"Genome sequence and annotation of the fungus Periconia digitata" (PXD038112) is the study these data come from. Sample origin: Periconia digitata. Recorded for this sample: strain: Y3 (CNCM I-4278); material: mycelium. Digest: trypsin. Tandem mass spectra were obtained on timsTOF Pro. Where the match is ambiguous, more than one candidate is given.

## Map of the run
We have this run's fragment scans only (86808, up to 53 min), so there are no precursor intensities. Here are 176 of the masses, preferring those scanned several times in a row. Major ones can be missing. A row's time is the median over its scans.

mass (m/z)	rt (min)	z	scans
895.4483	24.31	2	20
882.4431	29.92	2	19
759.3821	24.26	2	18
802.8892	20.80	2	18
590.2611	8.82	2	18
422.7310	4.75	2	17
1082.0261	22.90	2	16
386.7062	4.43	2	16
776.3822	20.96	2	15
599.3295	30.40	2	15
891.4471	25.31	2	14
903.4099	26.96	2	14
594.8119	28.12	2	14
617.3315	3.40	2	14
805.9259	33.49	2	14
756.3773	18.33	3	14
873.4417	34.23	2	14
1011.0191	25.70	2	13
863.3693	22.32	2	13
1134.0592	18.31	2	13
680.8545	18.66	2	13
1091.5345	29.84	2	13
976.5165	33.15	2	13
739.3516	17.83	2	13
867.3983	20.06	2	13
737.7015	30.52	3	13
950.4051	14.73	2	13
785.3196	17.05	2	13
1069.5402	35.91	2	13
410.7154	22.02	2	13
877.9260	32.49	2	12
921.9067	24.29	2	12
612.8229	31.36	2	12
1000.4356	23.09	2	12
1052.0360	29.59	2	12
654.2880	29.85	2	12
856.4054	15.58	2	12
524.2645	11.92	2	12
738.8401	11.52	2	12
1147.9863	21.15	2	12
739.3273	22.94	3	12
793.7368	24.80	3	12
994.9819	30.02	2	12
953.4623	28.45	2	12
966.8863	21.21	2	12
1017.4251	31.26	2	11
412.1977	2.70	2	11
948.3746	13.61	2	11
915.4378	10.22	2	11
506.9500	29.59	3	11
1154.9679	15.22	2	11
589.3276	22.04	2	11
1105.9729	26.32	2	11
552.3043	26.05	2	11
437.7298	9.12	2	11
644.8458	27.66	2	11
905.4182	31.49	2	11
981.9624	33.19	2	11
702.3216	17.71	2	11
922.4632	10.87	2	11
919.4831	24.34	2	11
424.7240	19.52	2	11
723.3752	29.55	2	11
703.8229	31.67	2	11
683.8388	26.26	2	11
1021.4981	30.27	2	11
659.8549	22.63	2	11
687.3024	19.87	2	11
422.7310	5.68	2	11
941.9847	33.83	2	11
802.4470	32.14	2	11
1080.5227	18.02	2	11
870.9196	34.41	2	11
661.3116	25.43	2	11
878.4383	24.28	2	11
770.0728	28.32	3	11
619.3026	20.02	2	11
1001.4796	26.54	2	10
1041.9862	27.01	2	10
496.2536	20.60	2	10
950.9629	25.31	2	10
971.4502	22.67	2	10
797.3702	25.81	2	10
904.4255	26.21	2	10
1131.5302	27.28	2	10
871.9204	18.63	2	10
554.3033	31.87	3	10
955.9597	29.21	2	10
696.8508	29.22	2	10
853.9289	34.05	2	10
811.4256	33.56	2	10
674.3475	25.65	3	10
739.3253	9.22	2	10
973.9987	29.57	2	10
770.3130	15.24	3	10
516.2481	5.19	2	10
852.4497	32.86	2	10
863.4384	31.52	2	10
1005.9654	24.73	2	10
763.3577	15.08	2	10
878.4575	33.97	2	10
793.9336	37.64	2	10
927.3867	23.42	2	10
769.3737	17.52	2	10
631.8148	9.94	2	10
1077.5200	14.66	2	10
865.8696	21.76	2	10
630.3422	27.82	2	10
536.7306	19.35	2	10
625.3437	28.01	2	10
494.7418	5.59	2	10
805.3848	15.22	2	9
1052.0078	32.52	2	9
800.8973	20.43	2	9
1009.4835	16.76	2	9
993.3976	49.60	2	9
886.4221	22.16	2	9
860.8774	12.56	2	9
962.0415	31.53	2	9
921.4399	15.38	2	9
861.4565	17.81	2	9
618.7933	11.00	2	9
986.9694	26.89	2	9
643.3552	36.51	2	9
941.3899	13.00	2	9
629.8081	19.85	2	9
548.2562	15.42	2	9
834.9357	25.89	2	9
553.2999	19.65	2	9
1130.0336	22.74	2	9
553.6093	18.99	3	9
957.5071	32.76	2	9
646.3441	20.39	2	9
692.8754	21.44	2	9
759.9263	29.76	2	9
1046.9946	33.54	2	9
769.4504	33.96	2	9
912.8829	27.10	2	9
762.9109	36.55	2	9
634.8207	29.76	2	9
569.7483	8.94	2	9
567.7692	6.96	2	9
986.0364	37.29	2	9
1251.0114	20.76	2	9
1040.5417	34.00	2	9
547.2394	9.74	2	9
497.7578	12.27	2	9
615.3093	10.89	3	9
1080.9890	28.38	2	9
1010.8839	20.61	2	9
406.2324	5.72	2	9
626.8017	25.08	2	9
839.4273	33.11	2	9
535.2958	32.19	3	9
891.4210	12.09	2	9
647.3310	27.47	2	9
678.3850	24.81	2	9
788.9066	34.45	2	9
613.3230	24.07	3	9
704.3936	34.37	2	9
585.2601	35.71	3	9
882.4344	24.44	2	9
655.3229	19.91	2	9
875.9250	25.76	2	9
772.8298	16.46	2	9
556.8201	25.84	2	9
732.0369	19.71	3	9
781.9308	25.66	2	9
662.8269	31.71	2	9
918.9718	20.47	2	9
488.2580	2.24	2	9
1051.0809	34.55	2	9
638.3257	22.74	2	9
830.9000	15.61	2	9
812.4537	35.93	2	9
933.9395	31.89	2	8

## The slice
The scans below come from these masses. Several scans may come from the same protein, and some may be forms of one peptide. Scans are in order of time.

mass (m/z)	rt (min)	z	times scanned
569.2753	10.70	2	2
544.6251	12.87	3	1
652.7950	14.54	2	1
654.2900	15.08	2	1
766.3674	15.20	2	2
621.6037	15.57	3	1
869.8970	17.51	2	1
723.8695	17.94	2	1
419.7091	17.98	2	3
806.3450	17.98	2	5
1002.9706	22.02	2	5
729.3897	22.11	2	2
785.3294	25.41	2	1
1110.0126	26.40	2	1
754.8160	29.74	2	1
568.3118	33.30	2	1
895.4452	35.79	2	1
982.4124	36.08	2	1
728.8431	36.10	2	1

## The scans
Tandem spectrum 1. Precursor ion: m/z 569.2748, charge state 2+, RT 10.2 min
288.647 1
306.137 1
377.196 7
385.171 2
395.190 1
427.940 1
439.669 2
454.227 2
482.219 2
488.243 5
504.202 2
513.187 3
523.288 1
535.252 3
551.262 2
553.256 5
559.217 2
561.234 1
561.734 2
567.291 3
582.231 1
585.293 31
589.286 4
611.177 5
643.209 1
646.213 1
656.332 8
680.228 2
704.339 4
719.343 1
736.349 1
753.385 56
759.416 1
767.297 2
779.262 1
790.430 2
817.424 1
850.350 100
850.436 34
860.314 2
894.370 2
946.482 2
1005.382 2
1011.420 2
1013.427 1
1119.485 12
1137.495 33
Best hit: TGEPPAPPESR
Reliability: 0.99
Peak assignments: 377.196 -> y7++, 385.171 -> b4, 395.190 -> int EPPA, 454.227 -> a5, 482.219 -> b5, 488.243 -> y4, 535.252 -> b6-H2O, 553.256 -> b6, 567.291 -> y5-H2O, 585.293 -> y5, 656.332 -> y6, 753.385 -> y7, 850.436 -> y8

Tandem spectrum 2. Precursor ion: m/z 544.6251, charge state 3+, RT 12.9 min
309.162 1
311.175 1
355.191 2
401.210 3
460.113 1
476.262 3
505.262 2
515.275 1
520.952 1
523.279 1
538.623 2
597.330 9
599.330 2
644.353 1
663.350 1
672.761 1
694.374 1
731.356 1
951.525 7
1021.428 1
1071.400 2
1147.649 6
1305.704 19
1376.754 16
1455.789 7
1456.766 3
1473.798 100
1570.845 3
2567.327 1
Best hit: ASPAGTPVPEKPVPER
Reliability: 0.90
Peak assignments: 401.210 -> y3, 476.262 -> y8++, 538.623 -> parent-H2O+++, 597.330 -> y5, 644.353 -> y12-H2O++, 663.350 -> b8-H2O, 951.525 -> y8, 1147.649 -> y10, 1305.704 -> y12, 1376.754 -> y13, 1455.789 -> y14-H2O, 1456.766 -> y14-NH3, 1473.798 -> y14

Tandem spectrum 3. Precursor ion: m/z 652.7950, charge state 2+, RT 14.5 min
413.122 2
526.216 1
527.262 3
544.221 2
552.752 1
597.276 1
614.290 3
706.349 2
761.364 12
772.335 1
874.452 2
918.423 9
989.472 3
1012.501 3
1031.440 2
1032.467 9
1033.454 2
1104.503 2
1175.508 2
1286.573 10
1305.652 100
Best hit: EADDLFSSQHR
Reliability: 0.99
Peak assignments: 413.122 -> b4-H2O, 526.216 -> b5-H2O, 527.262 -> y4, 544.221 -> b5, 552.752 -> y9++, 597.276 -> y5-NH3, 614.290 -> y5, 761.364 -> y6, 874.452 -> y7, 989.472 -> y8, 1104.503 -> y9

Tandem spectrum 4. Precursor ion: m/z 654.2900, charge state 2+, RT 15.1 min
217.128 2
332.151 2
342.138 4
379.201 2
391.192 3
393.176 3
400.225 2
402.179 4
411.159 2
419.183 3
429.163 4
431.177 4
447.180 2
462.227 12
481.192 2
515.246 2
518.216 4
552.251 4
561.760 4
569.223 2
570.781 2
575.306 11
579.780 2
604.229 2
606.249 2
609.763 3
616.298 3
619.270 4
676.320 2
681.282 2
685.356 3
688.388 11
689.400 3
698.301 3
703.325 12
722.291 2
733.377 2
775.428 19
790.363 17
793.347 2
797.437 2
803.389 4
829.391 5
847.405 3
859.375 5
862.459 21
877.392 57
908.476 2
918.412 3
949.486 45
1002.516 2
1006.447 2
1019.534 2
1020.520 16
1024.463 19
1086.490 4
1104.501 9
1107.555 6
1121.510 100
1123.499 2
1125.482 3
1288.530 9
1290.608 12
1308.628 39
Best hit: ADPFSSSTDQPR
Reliability: 0.99
Peak assignments: 400.225 -> y3, 447.180 -> int DPFS, 515.246 -> y4, 518.216 -> b5, 552.251 -> y10-H2O++, 609.763 -> y11-H2O++, 616.298 -> y5, 703.325 -> y6, 790.363 -> y7, 859.375 -> y8-H2O, 877.392 -> y8, 1006.447 -> y9-H2O, 1024.463 -> y9, 1104.501 -> y10-NH3, 1121.510 -> y10

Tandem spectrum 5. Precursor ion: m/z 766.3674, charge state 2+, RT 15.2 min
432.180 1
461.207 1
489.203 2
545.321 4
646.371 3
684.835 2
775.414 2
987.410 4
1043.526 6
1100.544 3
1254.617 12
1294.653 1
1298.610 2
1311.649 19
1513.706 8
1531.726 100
Best hit: YGGPGGPGNETPTISK
Reliability: 0.99
Peak assignments: 432.180 -> b5, 461.207 -> a6, 489.203 -> b6, 545.321 -> y5, 646.371 -> y6, 684.835 -> y15++, 775.414 -> y7, 987.410 -> b11, 1043.526 -> y10, 1100.544 -> y11, 1254.617 -> y13, 1298.610 -> b14, 1311.649 -> y14, 1531.726 -> parent

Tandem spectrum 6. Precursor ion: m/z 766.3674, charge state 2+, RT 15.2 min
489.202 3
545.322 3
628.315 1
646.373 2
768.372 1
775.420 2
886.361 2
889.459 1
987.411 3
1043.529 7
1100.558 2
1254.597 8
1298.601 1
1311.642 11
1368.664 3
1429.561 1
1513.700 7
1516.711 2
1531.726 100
Same precursor as scan 5 and at about the same time. Recurring here: scan 5's b11, b14, y5, y6, y7, y10, y11 and y14.
Best hit: YGGPGGPGNETPTISK
Reliability: 0.99
Peak assignments: 489.202 -> b6, 545.322 -> y5, 646.373 -> y6, 775.420 -> y7, 886.361 -> b10, 889.459 -> y8, 987.411 -> b11, 1043.529 -> y10, 1100.558 -> y11, 1298.601 -> b14, 1311.642 -> y14, 1368.664 -> y15, 1531.726 -> parent

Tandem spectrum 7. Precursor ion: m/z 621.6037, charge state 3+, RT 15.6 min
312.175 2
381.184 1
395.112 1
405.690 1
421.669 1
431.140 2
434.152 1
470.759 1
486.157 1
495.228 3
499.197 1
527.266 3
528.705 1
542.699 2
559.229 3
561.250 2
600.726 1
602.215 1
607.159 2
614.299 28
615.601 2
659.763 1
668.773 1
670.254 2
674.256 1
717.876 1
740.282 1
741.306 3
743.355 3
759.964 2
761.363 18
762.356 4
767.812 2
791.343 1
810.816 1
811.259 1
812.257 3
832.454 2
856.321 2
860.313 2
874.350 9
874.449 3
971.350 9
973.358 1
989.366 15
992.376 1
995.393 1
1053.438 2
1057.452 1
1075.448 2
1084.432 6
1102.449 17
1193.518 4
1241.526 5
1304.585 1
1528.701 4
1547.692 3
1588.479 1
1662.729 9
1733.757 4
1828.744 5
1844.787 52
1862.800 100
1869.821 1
Against scan 3, the neutral mass is about 558.21 Da heavier. Recurring here: that scan's y4, y5, y6 and y7. Shifted by that mass: that scan's b5 to 1102.449 (b10 here), y8 to 1547.692 (y13 here), y9 to 1662.729 (y14 here).
Best hit: EADDKEADDLFSSQHR
Reliability: 0.99
Peak assignments: 312.175 -> y2, 381.184 -> y6++, 431.140 -> b4, 527.266 -> y4, 559.229 -> b5, 614.299 -> y5, 615.601 -> parent-H2O+++, 659.763 -> b12-H2O++, 668.773 -> b12++, 741.306 -> b7-H2O, 743.355 -> y6-H2O, 761.363 -> y6, 767.812 -> b14-NH3++, 856.321 -> b8-H2O, 874.350 -> b8, 874.449 -> y7, 971.350 -> b9-H2O, 989.366 -> b9, 1084.432 -> b10-H2O, 1102.449 -> b10, 1304.585 -> y11, 1547.692 -> y13, 1662.729 -> y14, 1733.757 -> y15, 1862.800 -> parent

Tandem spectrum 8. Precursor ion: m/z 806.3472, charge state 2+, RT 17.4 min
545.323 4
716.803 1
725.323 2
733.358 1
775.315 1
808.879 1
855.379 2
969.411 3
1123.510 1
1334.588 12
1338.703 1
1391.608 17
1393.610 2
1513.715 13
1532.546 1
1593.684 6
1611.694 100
Compared with scan 5, this peptide measures about 79.96 Da heavier. The peaks in common include that scan's y5. Moved by the same mass: scan 5's y7 to 855.379, y13 to 1334.588, y14 to 1391.608.
Best hit: YGGPGGPGNET[Phospho]PTISK
Reliability: 0.80
Peak assignments: 545.323 -> y5, 855.379 -> y7, 969.411 -> y8, 1334.588 -> y13, 1391.608 -> y14, 1611.694 -> parent

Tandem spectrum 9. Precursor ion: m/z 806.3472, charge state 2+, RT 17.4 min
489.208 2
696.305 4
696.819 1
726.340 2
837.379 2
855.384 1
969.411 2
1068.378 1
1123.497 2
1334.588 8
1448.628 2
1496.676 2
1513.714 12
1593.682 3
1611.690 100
Best hit: YGGPGGPGNET[Phospho]PTISK
Reliability: 0.50
Lower-ranked matches: YGGPGGPGNETPTIS[Phospho]K (confidence 0.25); YGGPGGPGNETPT[Phospho]ISK (confidence 0.10)
The fragments leave the site open.
Peak assignments for the leading candidate: 489.208 -> b6, 696.305 -> y14++, 726.340 -> y6, 837.379 -> y7-H2O, 855.384 -> y7, 969.411 -> y8, 1123.497 -> y10, 1334.588 -> y13, 1448.628 -> y15, 1611.690 -> parent

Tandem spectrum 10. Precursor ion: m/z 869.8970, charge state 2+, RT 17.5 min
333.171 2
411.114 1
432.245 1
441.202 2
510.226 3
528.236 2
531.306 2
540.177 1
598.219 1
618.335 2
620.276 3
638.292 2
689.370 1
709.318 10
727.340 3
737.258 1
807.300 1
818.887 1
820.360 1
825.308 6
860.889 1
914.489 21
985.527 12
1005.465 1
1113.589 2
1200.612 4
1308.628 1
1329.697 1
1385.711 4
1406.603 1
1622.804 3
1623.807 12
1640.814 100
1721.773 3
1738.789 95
Best hit: S[Phospho]SVGQSQAPQASVVADK
Reliability: 0.70
Lower-ranked matches: SS[Phospho]VGQSQAPQASVVADK (confidence 0.30)
The fragments leave the site open.
Peak assignments for the leading candidate: 333.171 -> y3, 432.245 -> y4, 441.202 -> b5-H3PO4, 528.236 -> b6-H3PO4, 531.306 -> y5, 618.335 -> y6, 689.370 -> y7, 727.340 -> b8-H3PO4, 737.258 -> b7-NH3, 807.300 -> b8-H2O, 825.308 -> b8, 860.889 -> parent-H2O++, 914.489 -> y9, 985.527 -> y10, 1113.589 -> y11, 1200.612 -> y12, 1308.628 -> b14-H3PO4, 1385.711 -> y14, 1406.603 -> b14, 1738.789 -> parent

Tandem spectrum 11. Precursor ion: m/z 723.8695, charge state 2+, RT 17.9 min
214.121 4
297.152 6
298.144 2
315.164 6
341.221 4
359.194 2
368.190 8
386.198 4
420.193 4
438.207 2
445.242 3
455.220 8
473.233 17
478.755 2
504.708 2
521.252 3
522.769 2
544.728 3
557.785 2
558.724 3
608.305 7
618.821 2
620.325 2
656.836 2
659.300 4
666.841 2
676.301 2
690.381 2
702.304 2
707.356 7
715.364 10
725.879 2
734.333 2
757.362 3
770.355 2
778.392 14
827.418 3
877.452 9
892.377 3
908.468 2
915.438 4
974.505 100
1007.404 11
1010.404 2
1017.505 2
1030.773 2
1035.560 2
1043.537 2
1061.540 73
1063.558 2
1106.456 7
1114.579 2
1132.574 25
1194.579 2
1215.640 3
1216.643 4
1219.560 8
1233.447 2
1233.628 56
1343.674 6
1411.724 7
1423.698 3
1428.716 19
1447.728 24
Best hit: NVTASPVASVTSDAK
Reliability: 0.99
Peak assignments: 214.121 -> b2, 297.152 -> b3-H2O, 298.144 -> b3-NH3, 315.164 -> b3, 368.190 -> b4-H2O, 386.198 -> b4, 455.220 -> b5-H2O, 473.233 -> b5, 478.755 -> y10-H2O++, 521.252 -> y5, 522.769 -> y11-NH3++, 557.785 -> y12-H2O++, 608.305 -> y13-H2O++, 620.325 -> y6, 666.841 -> y14++, 707.356 -> y7, 715.364 -> parent-NH3++, 778.392 -> y8, 827.418 -> b9, 877.452 -> y9, 908.468 -> b10-H2O, 974.505 -> y10, 1043.537 -> y11-H2O, 1061.540 -> y11, 1114.579 -> b12, 1132.574 -> y12, 1215.640 -> y13-H2O, 1216.643 -> y13-H2O 13C, 1233.628 -> y13

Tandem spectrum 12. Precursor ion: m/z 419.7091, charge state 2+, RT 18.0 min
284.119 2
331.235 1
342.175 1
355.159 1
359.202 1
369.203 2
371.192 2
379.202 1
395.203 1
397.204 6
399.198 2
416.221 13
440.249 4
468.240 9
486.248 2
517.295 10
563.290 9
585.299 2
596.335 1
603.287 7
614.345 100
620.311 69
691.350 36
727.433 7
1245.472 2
Best hit: FAGFGPSR
Reliability: 0.99
Peak assignments: 342.175 -> y3-NH3, 359.202 -> y3, 399.198 -> y4-NH3, 416.221 -> y4, 563.290 -> y5, 603.287 -> y6-NH3, 620.311 -> y6, 691.350 -> y7

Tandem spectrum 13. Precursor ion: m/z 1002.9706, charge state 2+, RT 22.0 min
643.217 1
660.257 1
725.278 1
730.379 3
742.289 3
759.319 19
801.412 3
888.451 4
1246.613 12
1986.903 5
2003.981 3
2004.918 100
Best hit: SDSQNQVPNFSAPSGQSVR
Reliability: 0.90
Peak assignments: 643.217 -> b6-NH3, 660.257 -> b6, 730.379 -> y7, 742.289 -> b7-NH3, 759.319 -> b7, 801.412 -> y8, 888.451 -> y9, 1246.613 -> y12, 2004.918 -> parent

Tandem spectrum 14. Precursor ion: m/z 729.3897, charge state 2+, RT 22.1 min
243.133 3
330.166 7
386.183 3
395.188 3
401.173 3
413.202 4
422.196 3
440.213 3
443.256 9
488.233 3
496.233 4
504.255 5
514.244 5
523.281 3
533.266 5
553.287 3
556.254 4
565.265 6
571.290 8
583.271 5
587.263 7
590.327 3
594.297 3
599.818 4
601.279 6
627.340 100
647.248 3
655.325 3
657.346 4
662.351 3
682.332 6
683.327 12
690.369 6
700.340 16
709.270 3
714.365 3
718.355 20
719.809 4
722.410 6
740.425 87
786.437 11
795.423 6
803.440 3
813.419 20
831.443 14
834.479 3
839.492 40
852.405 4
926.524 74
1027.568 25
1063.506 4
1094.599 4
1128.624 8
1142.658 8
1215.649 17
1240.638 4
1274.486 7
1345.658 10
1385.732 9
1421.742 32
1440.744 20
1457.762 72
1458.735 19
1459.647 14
Best hit: LESTTSVLPSPGAAK
Reliability: 0.99
Peak assignments: 243.133 -> b2, 330.166 -> b3, 413.202 -> b4-H2O, 443.256 -> y5, 514.244 -> b5-H2O, 599.818 -> y13-NH3++, 601.279 -> b6-H2O, 627.340 -> y7, 700.340 -> b7-H2O, 718.355 -> b7, 722.410 -> y8-H2O, 740.425 -> y8, 803.440 -> a8, 813.419 -> b8-H2O, 831.443 -> b8, 839.492 -> y9, 926.524 -> y10, 1027.568 -> y11, 1128.624 -> y12, 1215.649 -> y13, 1240.638 -> b13

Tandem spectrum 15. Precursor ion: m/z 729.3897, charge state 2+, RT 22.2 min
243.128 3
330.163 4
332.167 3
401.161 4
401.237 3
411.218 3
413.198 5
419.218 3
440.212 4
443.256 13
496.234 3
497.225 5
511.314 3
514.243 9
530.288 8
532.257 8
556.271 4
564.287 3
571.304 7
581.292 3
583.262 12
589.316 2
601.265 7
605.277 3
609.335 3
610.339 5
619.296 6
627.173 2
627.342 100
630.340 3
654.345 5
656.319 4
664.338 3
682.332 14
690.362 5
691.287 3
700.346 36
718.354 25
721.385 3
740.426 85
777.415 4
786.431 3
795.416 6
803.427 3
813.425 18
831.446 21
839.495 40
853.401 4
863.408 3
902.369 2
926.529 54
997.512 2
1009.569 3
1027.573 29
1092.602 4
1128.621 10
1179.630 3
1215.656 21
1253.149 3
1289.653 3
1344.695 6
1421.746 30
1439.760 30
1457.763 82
Same precursor as scan 14 and at about the same time. Shared peaks include scan 14's y5, y7, y8, y9, y10, y11, y12 and y13.
Best hit: LESTTSVLPSPGAAK
Reliability: 0.99
Peak assignments: 243.128 -> b2, 330.163 -> b3, 401.237 -> int TSVL, 413.198 -> b4-H2O, 443.256 -> y5, 514.243 -> b5-H2O, 530.288 -> y6, 532.257 -> b5, 609.335 -> y7-H2O, 619.296 -> b6, 627.342 -> y7, 664.338 -> y14-NH3++, 690.362 -> a7, 700.346 -> b7-H2O, 718.354 -> b7, 740.426 -> y8, 813.425 -> b8-H2O, 831.446 -> b8, 839.495 -> y9, 926.529 -> y10, 997.512 -> b10-H2O, 1009.569 -> y11-H2O, 1027.573 -> y11, 1128.621 -> y12, 1215.656 -> y13, 1344.695 -> y14

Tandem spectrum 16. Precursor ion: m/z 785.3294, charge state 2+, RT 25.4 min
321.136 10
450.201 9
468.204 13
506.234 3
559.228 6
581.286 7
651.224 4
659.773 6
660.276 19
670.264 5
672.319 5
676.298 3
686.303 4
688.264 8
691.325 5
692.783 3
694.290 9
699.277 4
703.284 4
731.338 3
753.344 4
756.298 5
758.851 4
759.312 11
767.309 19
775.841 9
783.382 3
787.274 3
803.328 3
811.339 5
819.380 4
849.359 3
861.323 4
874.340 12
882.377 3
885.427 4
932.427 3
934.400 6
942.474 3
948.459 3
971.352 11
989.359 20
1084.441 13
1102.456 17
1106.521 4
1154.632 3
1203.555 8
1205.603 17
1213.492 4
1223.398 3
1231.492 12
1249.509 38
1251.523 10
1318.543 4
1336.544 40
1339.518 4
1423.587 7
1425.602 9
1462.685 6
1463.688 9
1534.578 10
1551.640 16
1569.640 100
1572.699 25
Compared with scan 7, the neutral mass is about 293.15 Da lighter. Recurring here: that scan's b5, b8, b9 and b10.
Best hit: EADDKEADDLFSSQ
Reliability: 0.99
Peak assignments: 321.136 -> y3, 450.201 -> y4-H2O, 468.204 -> y4, 559.228 -> b5, 581.286 -> y5, 659.773 -> b12-H2O++, 660.276 -> a6, 670.264 -> b6-H2O, 688.264 -> b6, 703.284 -> b13-H2O++, 759.312 -> b7, 811.339 -> y7, 874.340 -> b8, 882.377 -> y8, 971.352 -> b9-H2O, 989.359 -> b9, 1084.441 -> b10-H2O, 1102.456 -> b10, 1231.492 -> b11-H2O, 1249.509 -> b11, 1318.543 -> b12-H2O, 1336.544 -> b12, 1423.587 -> b13, 1569.640 -> parent

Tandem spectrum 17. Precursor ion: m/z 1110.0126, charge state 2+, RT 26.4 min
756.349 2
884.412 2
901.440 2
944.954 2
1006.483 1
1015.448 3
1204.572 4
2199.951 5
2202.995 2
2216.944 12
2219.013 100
Best hit: DTNSPLQQMPTGGSSLSEQNK
Reliability: 0.90
Peak assignments: 756.349 -> b7, 884.412 -> b8, 901.440 -> y17++, 944.954 -> y18++, 1006.483 -> y10, 1015.448 -> b9, 1204.572 -> y12, 2219.013 -> parent

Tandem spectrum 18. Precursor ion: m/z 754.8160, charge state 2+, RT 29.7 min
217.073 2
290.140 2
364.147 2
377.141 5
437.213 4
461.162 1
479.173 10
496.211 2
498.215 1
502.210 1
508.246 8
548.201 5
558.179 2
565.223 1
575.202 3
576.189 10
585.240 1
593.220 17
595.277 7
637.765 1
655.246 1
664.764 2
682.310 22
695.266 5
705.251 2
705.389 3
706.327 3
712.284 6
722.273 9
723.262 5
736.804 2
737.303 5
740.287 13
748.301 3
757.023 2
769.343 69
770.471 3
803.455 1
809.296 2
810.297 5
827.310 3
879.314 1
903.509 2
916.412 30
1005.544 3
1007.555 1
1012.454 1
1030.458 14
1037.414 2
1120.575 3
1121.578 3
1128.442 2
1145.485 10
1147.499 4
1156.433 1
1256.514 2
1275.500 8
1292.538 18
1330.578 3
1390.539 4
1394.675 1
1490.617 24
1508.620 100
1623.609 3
Best hit: TDFDNFSSSAFDR
Reliability: 0.99
Peak assignments: 290.140 -> y2, 364.147 -> b3, 377.141 -> int FDN, 437.213 -> y3, 461.162 -> b4-H2O, 479.173 -> b4, 508.246 -> y4, 565.223 -> a5, 575.202 -> b5-H2O, 576.189 -> b5-NH3, 593.220 -> b5, 595.277 -> y5, 637.765 -> y11-H2O++, 682.310 -> y6, 712.284 -> a6, 722.273 -> b6-H2O, 723.262 -> b6-NH3, 740.287 -> b6, 769.343 -> y7, 809.296 -> b7-H2O, 810.297 -> b7-NH3, 827.310 -> b7, 916.412 -> y8, 1012.454 -> y9-H2O, 1030.458 -> y9, 1128.442 -> y10-NH3, 1145.485 -> y10, 1275.500 -> y11-NH3, 1292.538 -> y11, 1390.539 -> y12-NH3, 1508.620 -> parent

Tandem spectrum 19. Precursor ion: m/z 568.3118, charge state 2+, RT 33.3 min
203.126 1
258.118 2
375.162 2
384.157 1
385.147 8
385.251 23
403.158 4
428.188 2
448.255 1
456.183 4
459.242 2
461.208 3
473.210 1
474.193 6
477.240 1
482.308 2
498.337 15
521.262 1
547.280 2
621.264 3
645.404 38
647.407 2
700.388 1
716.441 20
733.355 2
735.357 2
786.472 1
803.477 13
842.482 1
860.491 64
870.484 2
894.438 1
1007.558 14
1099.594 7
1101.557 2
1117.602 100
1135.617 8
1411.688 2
Best hit: QFGSAFLPLR
Reliability: 0.99
Peak assignments: 258.118 -> b2-H2O, 385.251 -> y3, 403.158 -> b4-NH3, 473.210 -> b5-H2O, 474.193 -> b5-NH3, 498.337 -> y4, 621.264 -> b6-NH3, 645.404 -> y5, 716.441 -> y6, 733.355 -> b7-H2O, 803.477 -> y7, 842.482 -> y8-H2O, 860.491 -> y8, 1007.558 -> y9, 1135.617 -> parent

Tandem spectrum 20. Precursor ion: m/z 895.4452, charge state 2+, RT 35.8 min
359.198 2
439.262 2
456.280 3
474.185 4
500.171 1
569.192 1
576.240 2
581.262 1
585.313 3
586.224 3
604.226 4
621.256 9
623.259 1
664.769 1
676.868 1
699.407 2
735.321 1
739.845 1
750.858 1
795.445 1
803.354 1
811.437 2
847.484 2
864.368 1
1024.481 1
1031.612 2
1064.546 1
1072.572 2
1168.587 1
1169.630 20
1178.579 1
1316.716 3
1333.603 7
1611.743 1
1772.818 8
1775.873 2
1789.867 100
Best hit: SGSNQFPPEFGGLLPSR
Reliability: 0.90
Peak assignments: 359.198 -> y3, 474.185 -> b5, 585.313 -> y11++, 604.226 -> b6-NH3, 621.256 -> b6, 699.407 -> y7, 1072.572 -> y10, 1169.630 -> y11, 1316.716 -> y12, 1789.867 -> parent

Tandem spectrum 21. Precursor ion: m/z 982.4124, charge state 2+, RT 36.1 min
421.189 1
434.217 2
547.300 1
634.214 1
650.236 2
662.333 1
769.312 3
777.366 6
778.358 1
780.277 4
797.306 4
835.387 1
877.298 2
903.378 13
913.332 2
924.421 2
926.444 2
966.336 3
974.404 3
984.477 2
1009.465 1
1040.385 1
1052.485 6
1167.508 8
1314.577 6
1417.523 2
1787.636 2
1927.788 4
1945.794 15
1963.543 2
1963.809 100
Best hit: SAFNDDFDAGFDDLTDAK
Reliability: 0.99
Peak assignments: 434.217 -> y4, 547.300 -> y5, 650.236 -> b6, 662.333 -> y6, 769.312 -> a7, 777.366 -> y7, 780.277 -> b7-NH3, 797.306 -> b7, 903.378 -> y16++, 924.421 -> y8, 966.336 -> b9-NH3, 1040.385 -> b10, 1052.485 -> y10, 1167.508 -> y11, 1314.577 -> y12, 1417.523 -> b13, 1963.809 -> parent

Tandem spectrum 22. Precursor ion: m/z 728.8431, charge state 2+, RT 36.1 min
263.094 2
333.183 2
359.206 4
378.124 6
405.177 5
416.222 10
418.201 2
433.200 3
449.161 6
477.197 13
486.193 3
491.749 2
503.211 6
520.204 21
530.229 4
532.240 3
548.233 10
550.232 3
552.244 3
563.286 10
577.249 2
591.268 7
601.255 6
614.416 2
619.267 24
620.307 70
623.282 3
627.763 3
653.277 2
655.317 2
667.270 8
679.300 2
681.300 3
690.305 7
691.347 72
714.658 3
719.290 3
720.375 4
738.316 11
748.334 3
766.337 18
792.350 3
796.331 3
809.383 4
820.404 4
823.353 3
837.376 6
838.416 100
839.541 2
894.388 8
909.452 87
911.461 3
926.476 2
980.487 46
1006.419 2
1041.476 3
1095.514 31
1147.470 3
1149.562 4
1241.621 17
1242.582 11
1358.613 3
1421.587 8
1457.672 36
Compared with scan 12, this peptide measures about 618.27 Da heavier. Shared peaks include that scan's y3, y4, y5, y6 and y7.
Best hit: VDFDAAFAGFGPSR
Reliability: 0.99
Peak assignments: 359.206 -> y3, 378.124 -> int DFD, 405.177 -> int FDAA, 416.222 -> y4, 449.161 -> int DFDA, 477.197 -> b4, 530.229 -> b5-H2O, 548.233 -> b5, 563.286 -> y5, 601.255 -> b6-H2O, 619.267 -> b6, 620.307 -> y6, 679.300 -> y13++, 691.347 -> y7, 748.334 -> b7-H2O, 766.337 -> b7, 809.383 -> a8, 820.404 -> y8-H2O, 837.376 -> b8, 838.416 -> y8, 894.388 -> b9, 909.452 -> y9, 980.487 -> y10, 1041.476 -> b10, 1095.514 -> y11, 1242.582 -> y12

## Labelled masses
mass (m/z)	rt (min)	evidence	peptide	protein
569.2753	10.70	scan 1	TGEPPAPPESR	Uncharacterized protein (A0A9W4UCF4)
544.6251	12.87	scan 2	ASPAGTPVPEKPVPER	Uncharacterized protein (A0A9W4UCF4)
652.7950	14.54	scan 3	EADDLFSSQHR	Uncharacterized protein (A0A9W4UCF4)
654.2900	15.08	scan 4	ADPFSSSTDQPR	Uncharacterized protein (A0A9W4UCF4)
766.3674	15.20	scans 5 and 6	YGGPGGPGNETPTISK	Uncharacterized protein (A0A9W4UCF4)
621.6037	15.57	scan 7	EADDKEADDLFSSQHR	Uncharacterized protein (A0A9W4UCF4)
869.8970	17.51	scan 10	S[Phospho]SVGQSQAPQASVVADK (site uncertain)	Uncharacterized protein (A0A9W4UCF4)
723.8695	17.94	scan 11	NVTASPVASVTSDAK	Uncharacterized protein (A0A9W4UCF4)
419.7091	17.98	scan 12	FAGFGPSR	Uncharacterized protein (A0A9W4UCF4)
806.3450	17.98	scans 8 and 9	YGGPGGPGNET[Phospho]PTISK (uncertain)	Uncharacterized protein (A0A9W4UCF4), if the peptide is right
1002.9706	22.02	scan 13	SDSQNQVPNFSAPSGQSVR	Uncharacterized protein (A0A9W4UCF4)
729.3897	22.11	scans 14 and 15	LESTTSVLPSPGAAK	Uncharacterized protein (A0A9W4UCF4)
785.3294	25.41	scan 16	EADDKEADDLFSSQ	Uncharacterized protein (A0A9W4UCF4)
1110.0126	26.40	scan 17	DTNSPLQQMPTGGSSLSEQNK	Uncharacterized protein (A0A9W4UCF4)
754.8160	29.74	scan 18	TDFDNFSSSAFDR	Uncharacterized protein (A0A9W4UCF4)
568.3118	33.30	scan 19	QFGSAFLPLR	Uncharacterized protein (A0A9W4UCF4)
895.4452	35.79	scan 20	SGSNQFPPEFGGLLPSR	Uncharacterized protein (A0A9W4UCF4)
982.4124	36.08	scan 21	SAFNDDFDAGFDDLTDAK	Uncharacterized protein (A0A9W4UCF4)
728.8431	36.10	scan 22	VDFDAAFAGFGPSR	Uncharacterized protein (A0A9W4UCF4)

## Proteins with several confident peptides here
- Scans 1, 2, 3, 4, 5, 6, 7, 9, 10, 11, 12, 13, 14, 15, 16, 17, 18, 19, 20, 21 and 22: 18 peptides of Uncharacterized protein (PDIGIT_LOCUS6694, A0A9W4UCF4). These scans cover residues 772-790, 815-835, 857-888, 894-921, 952-972, 977-988, 993-1006, 1064-1080, 1096-1110, 1123-1139 and 1212-1245 of its 1410 residues. Scan 8 may belong here too.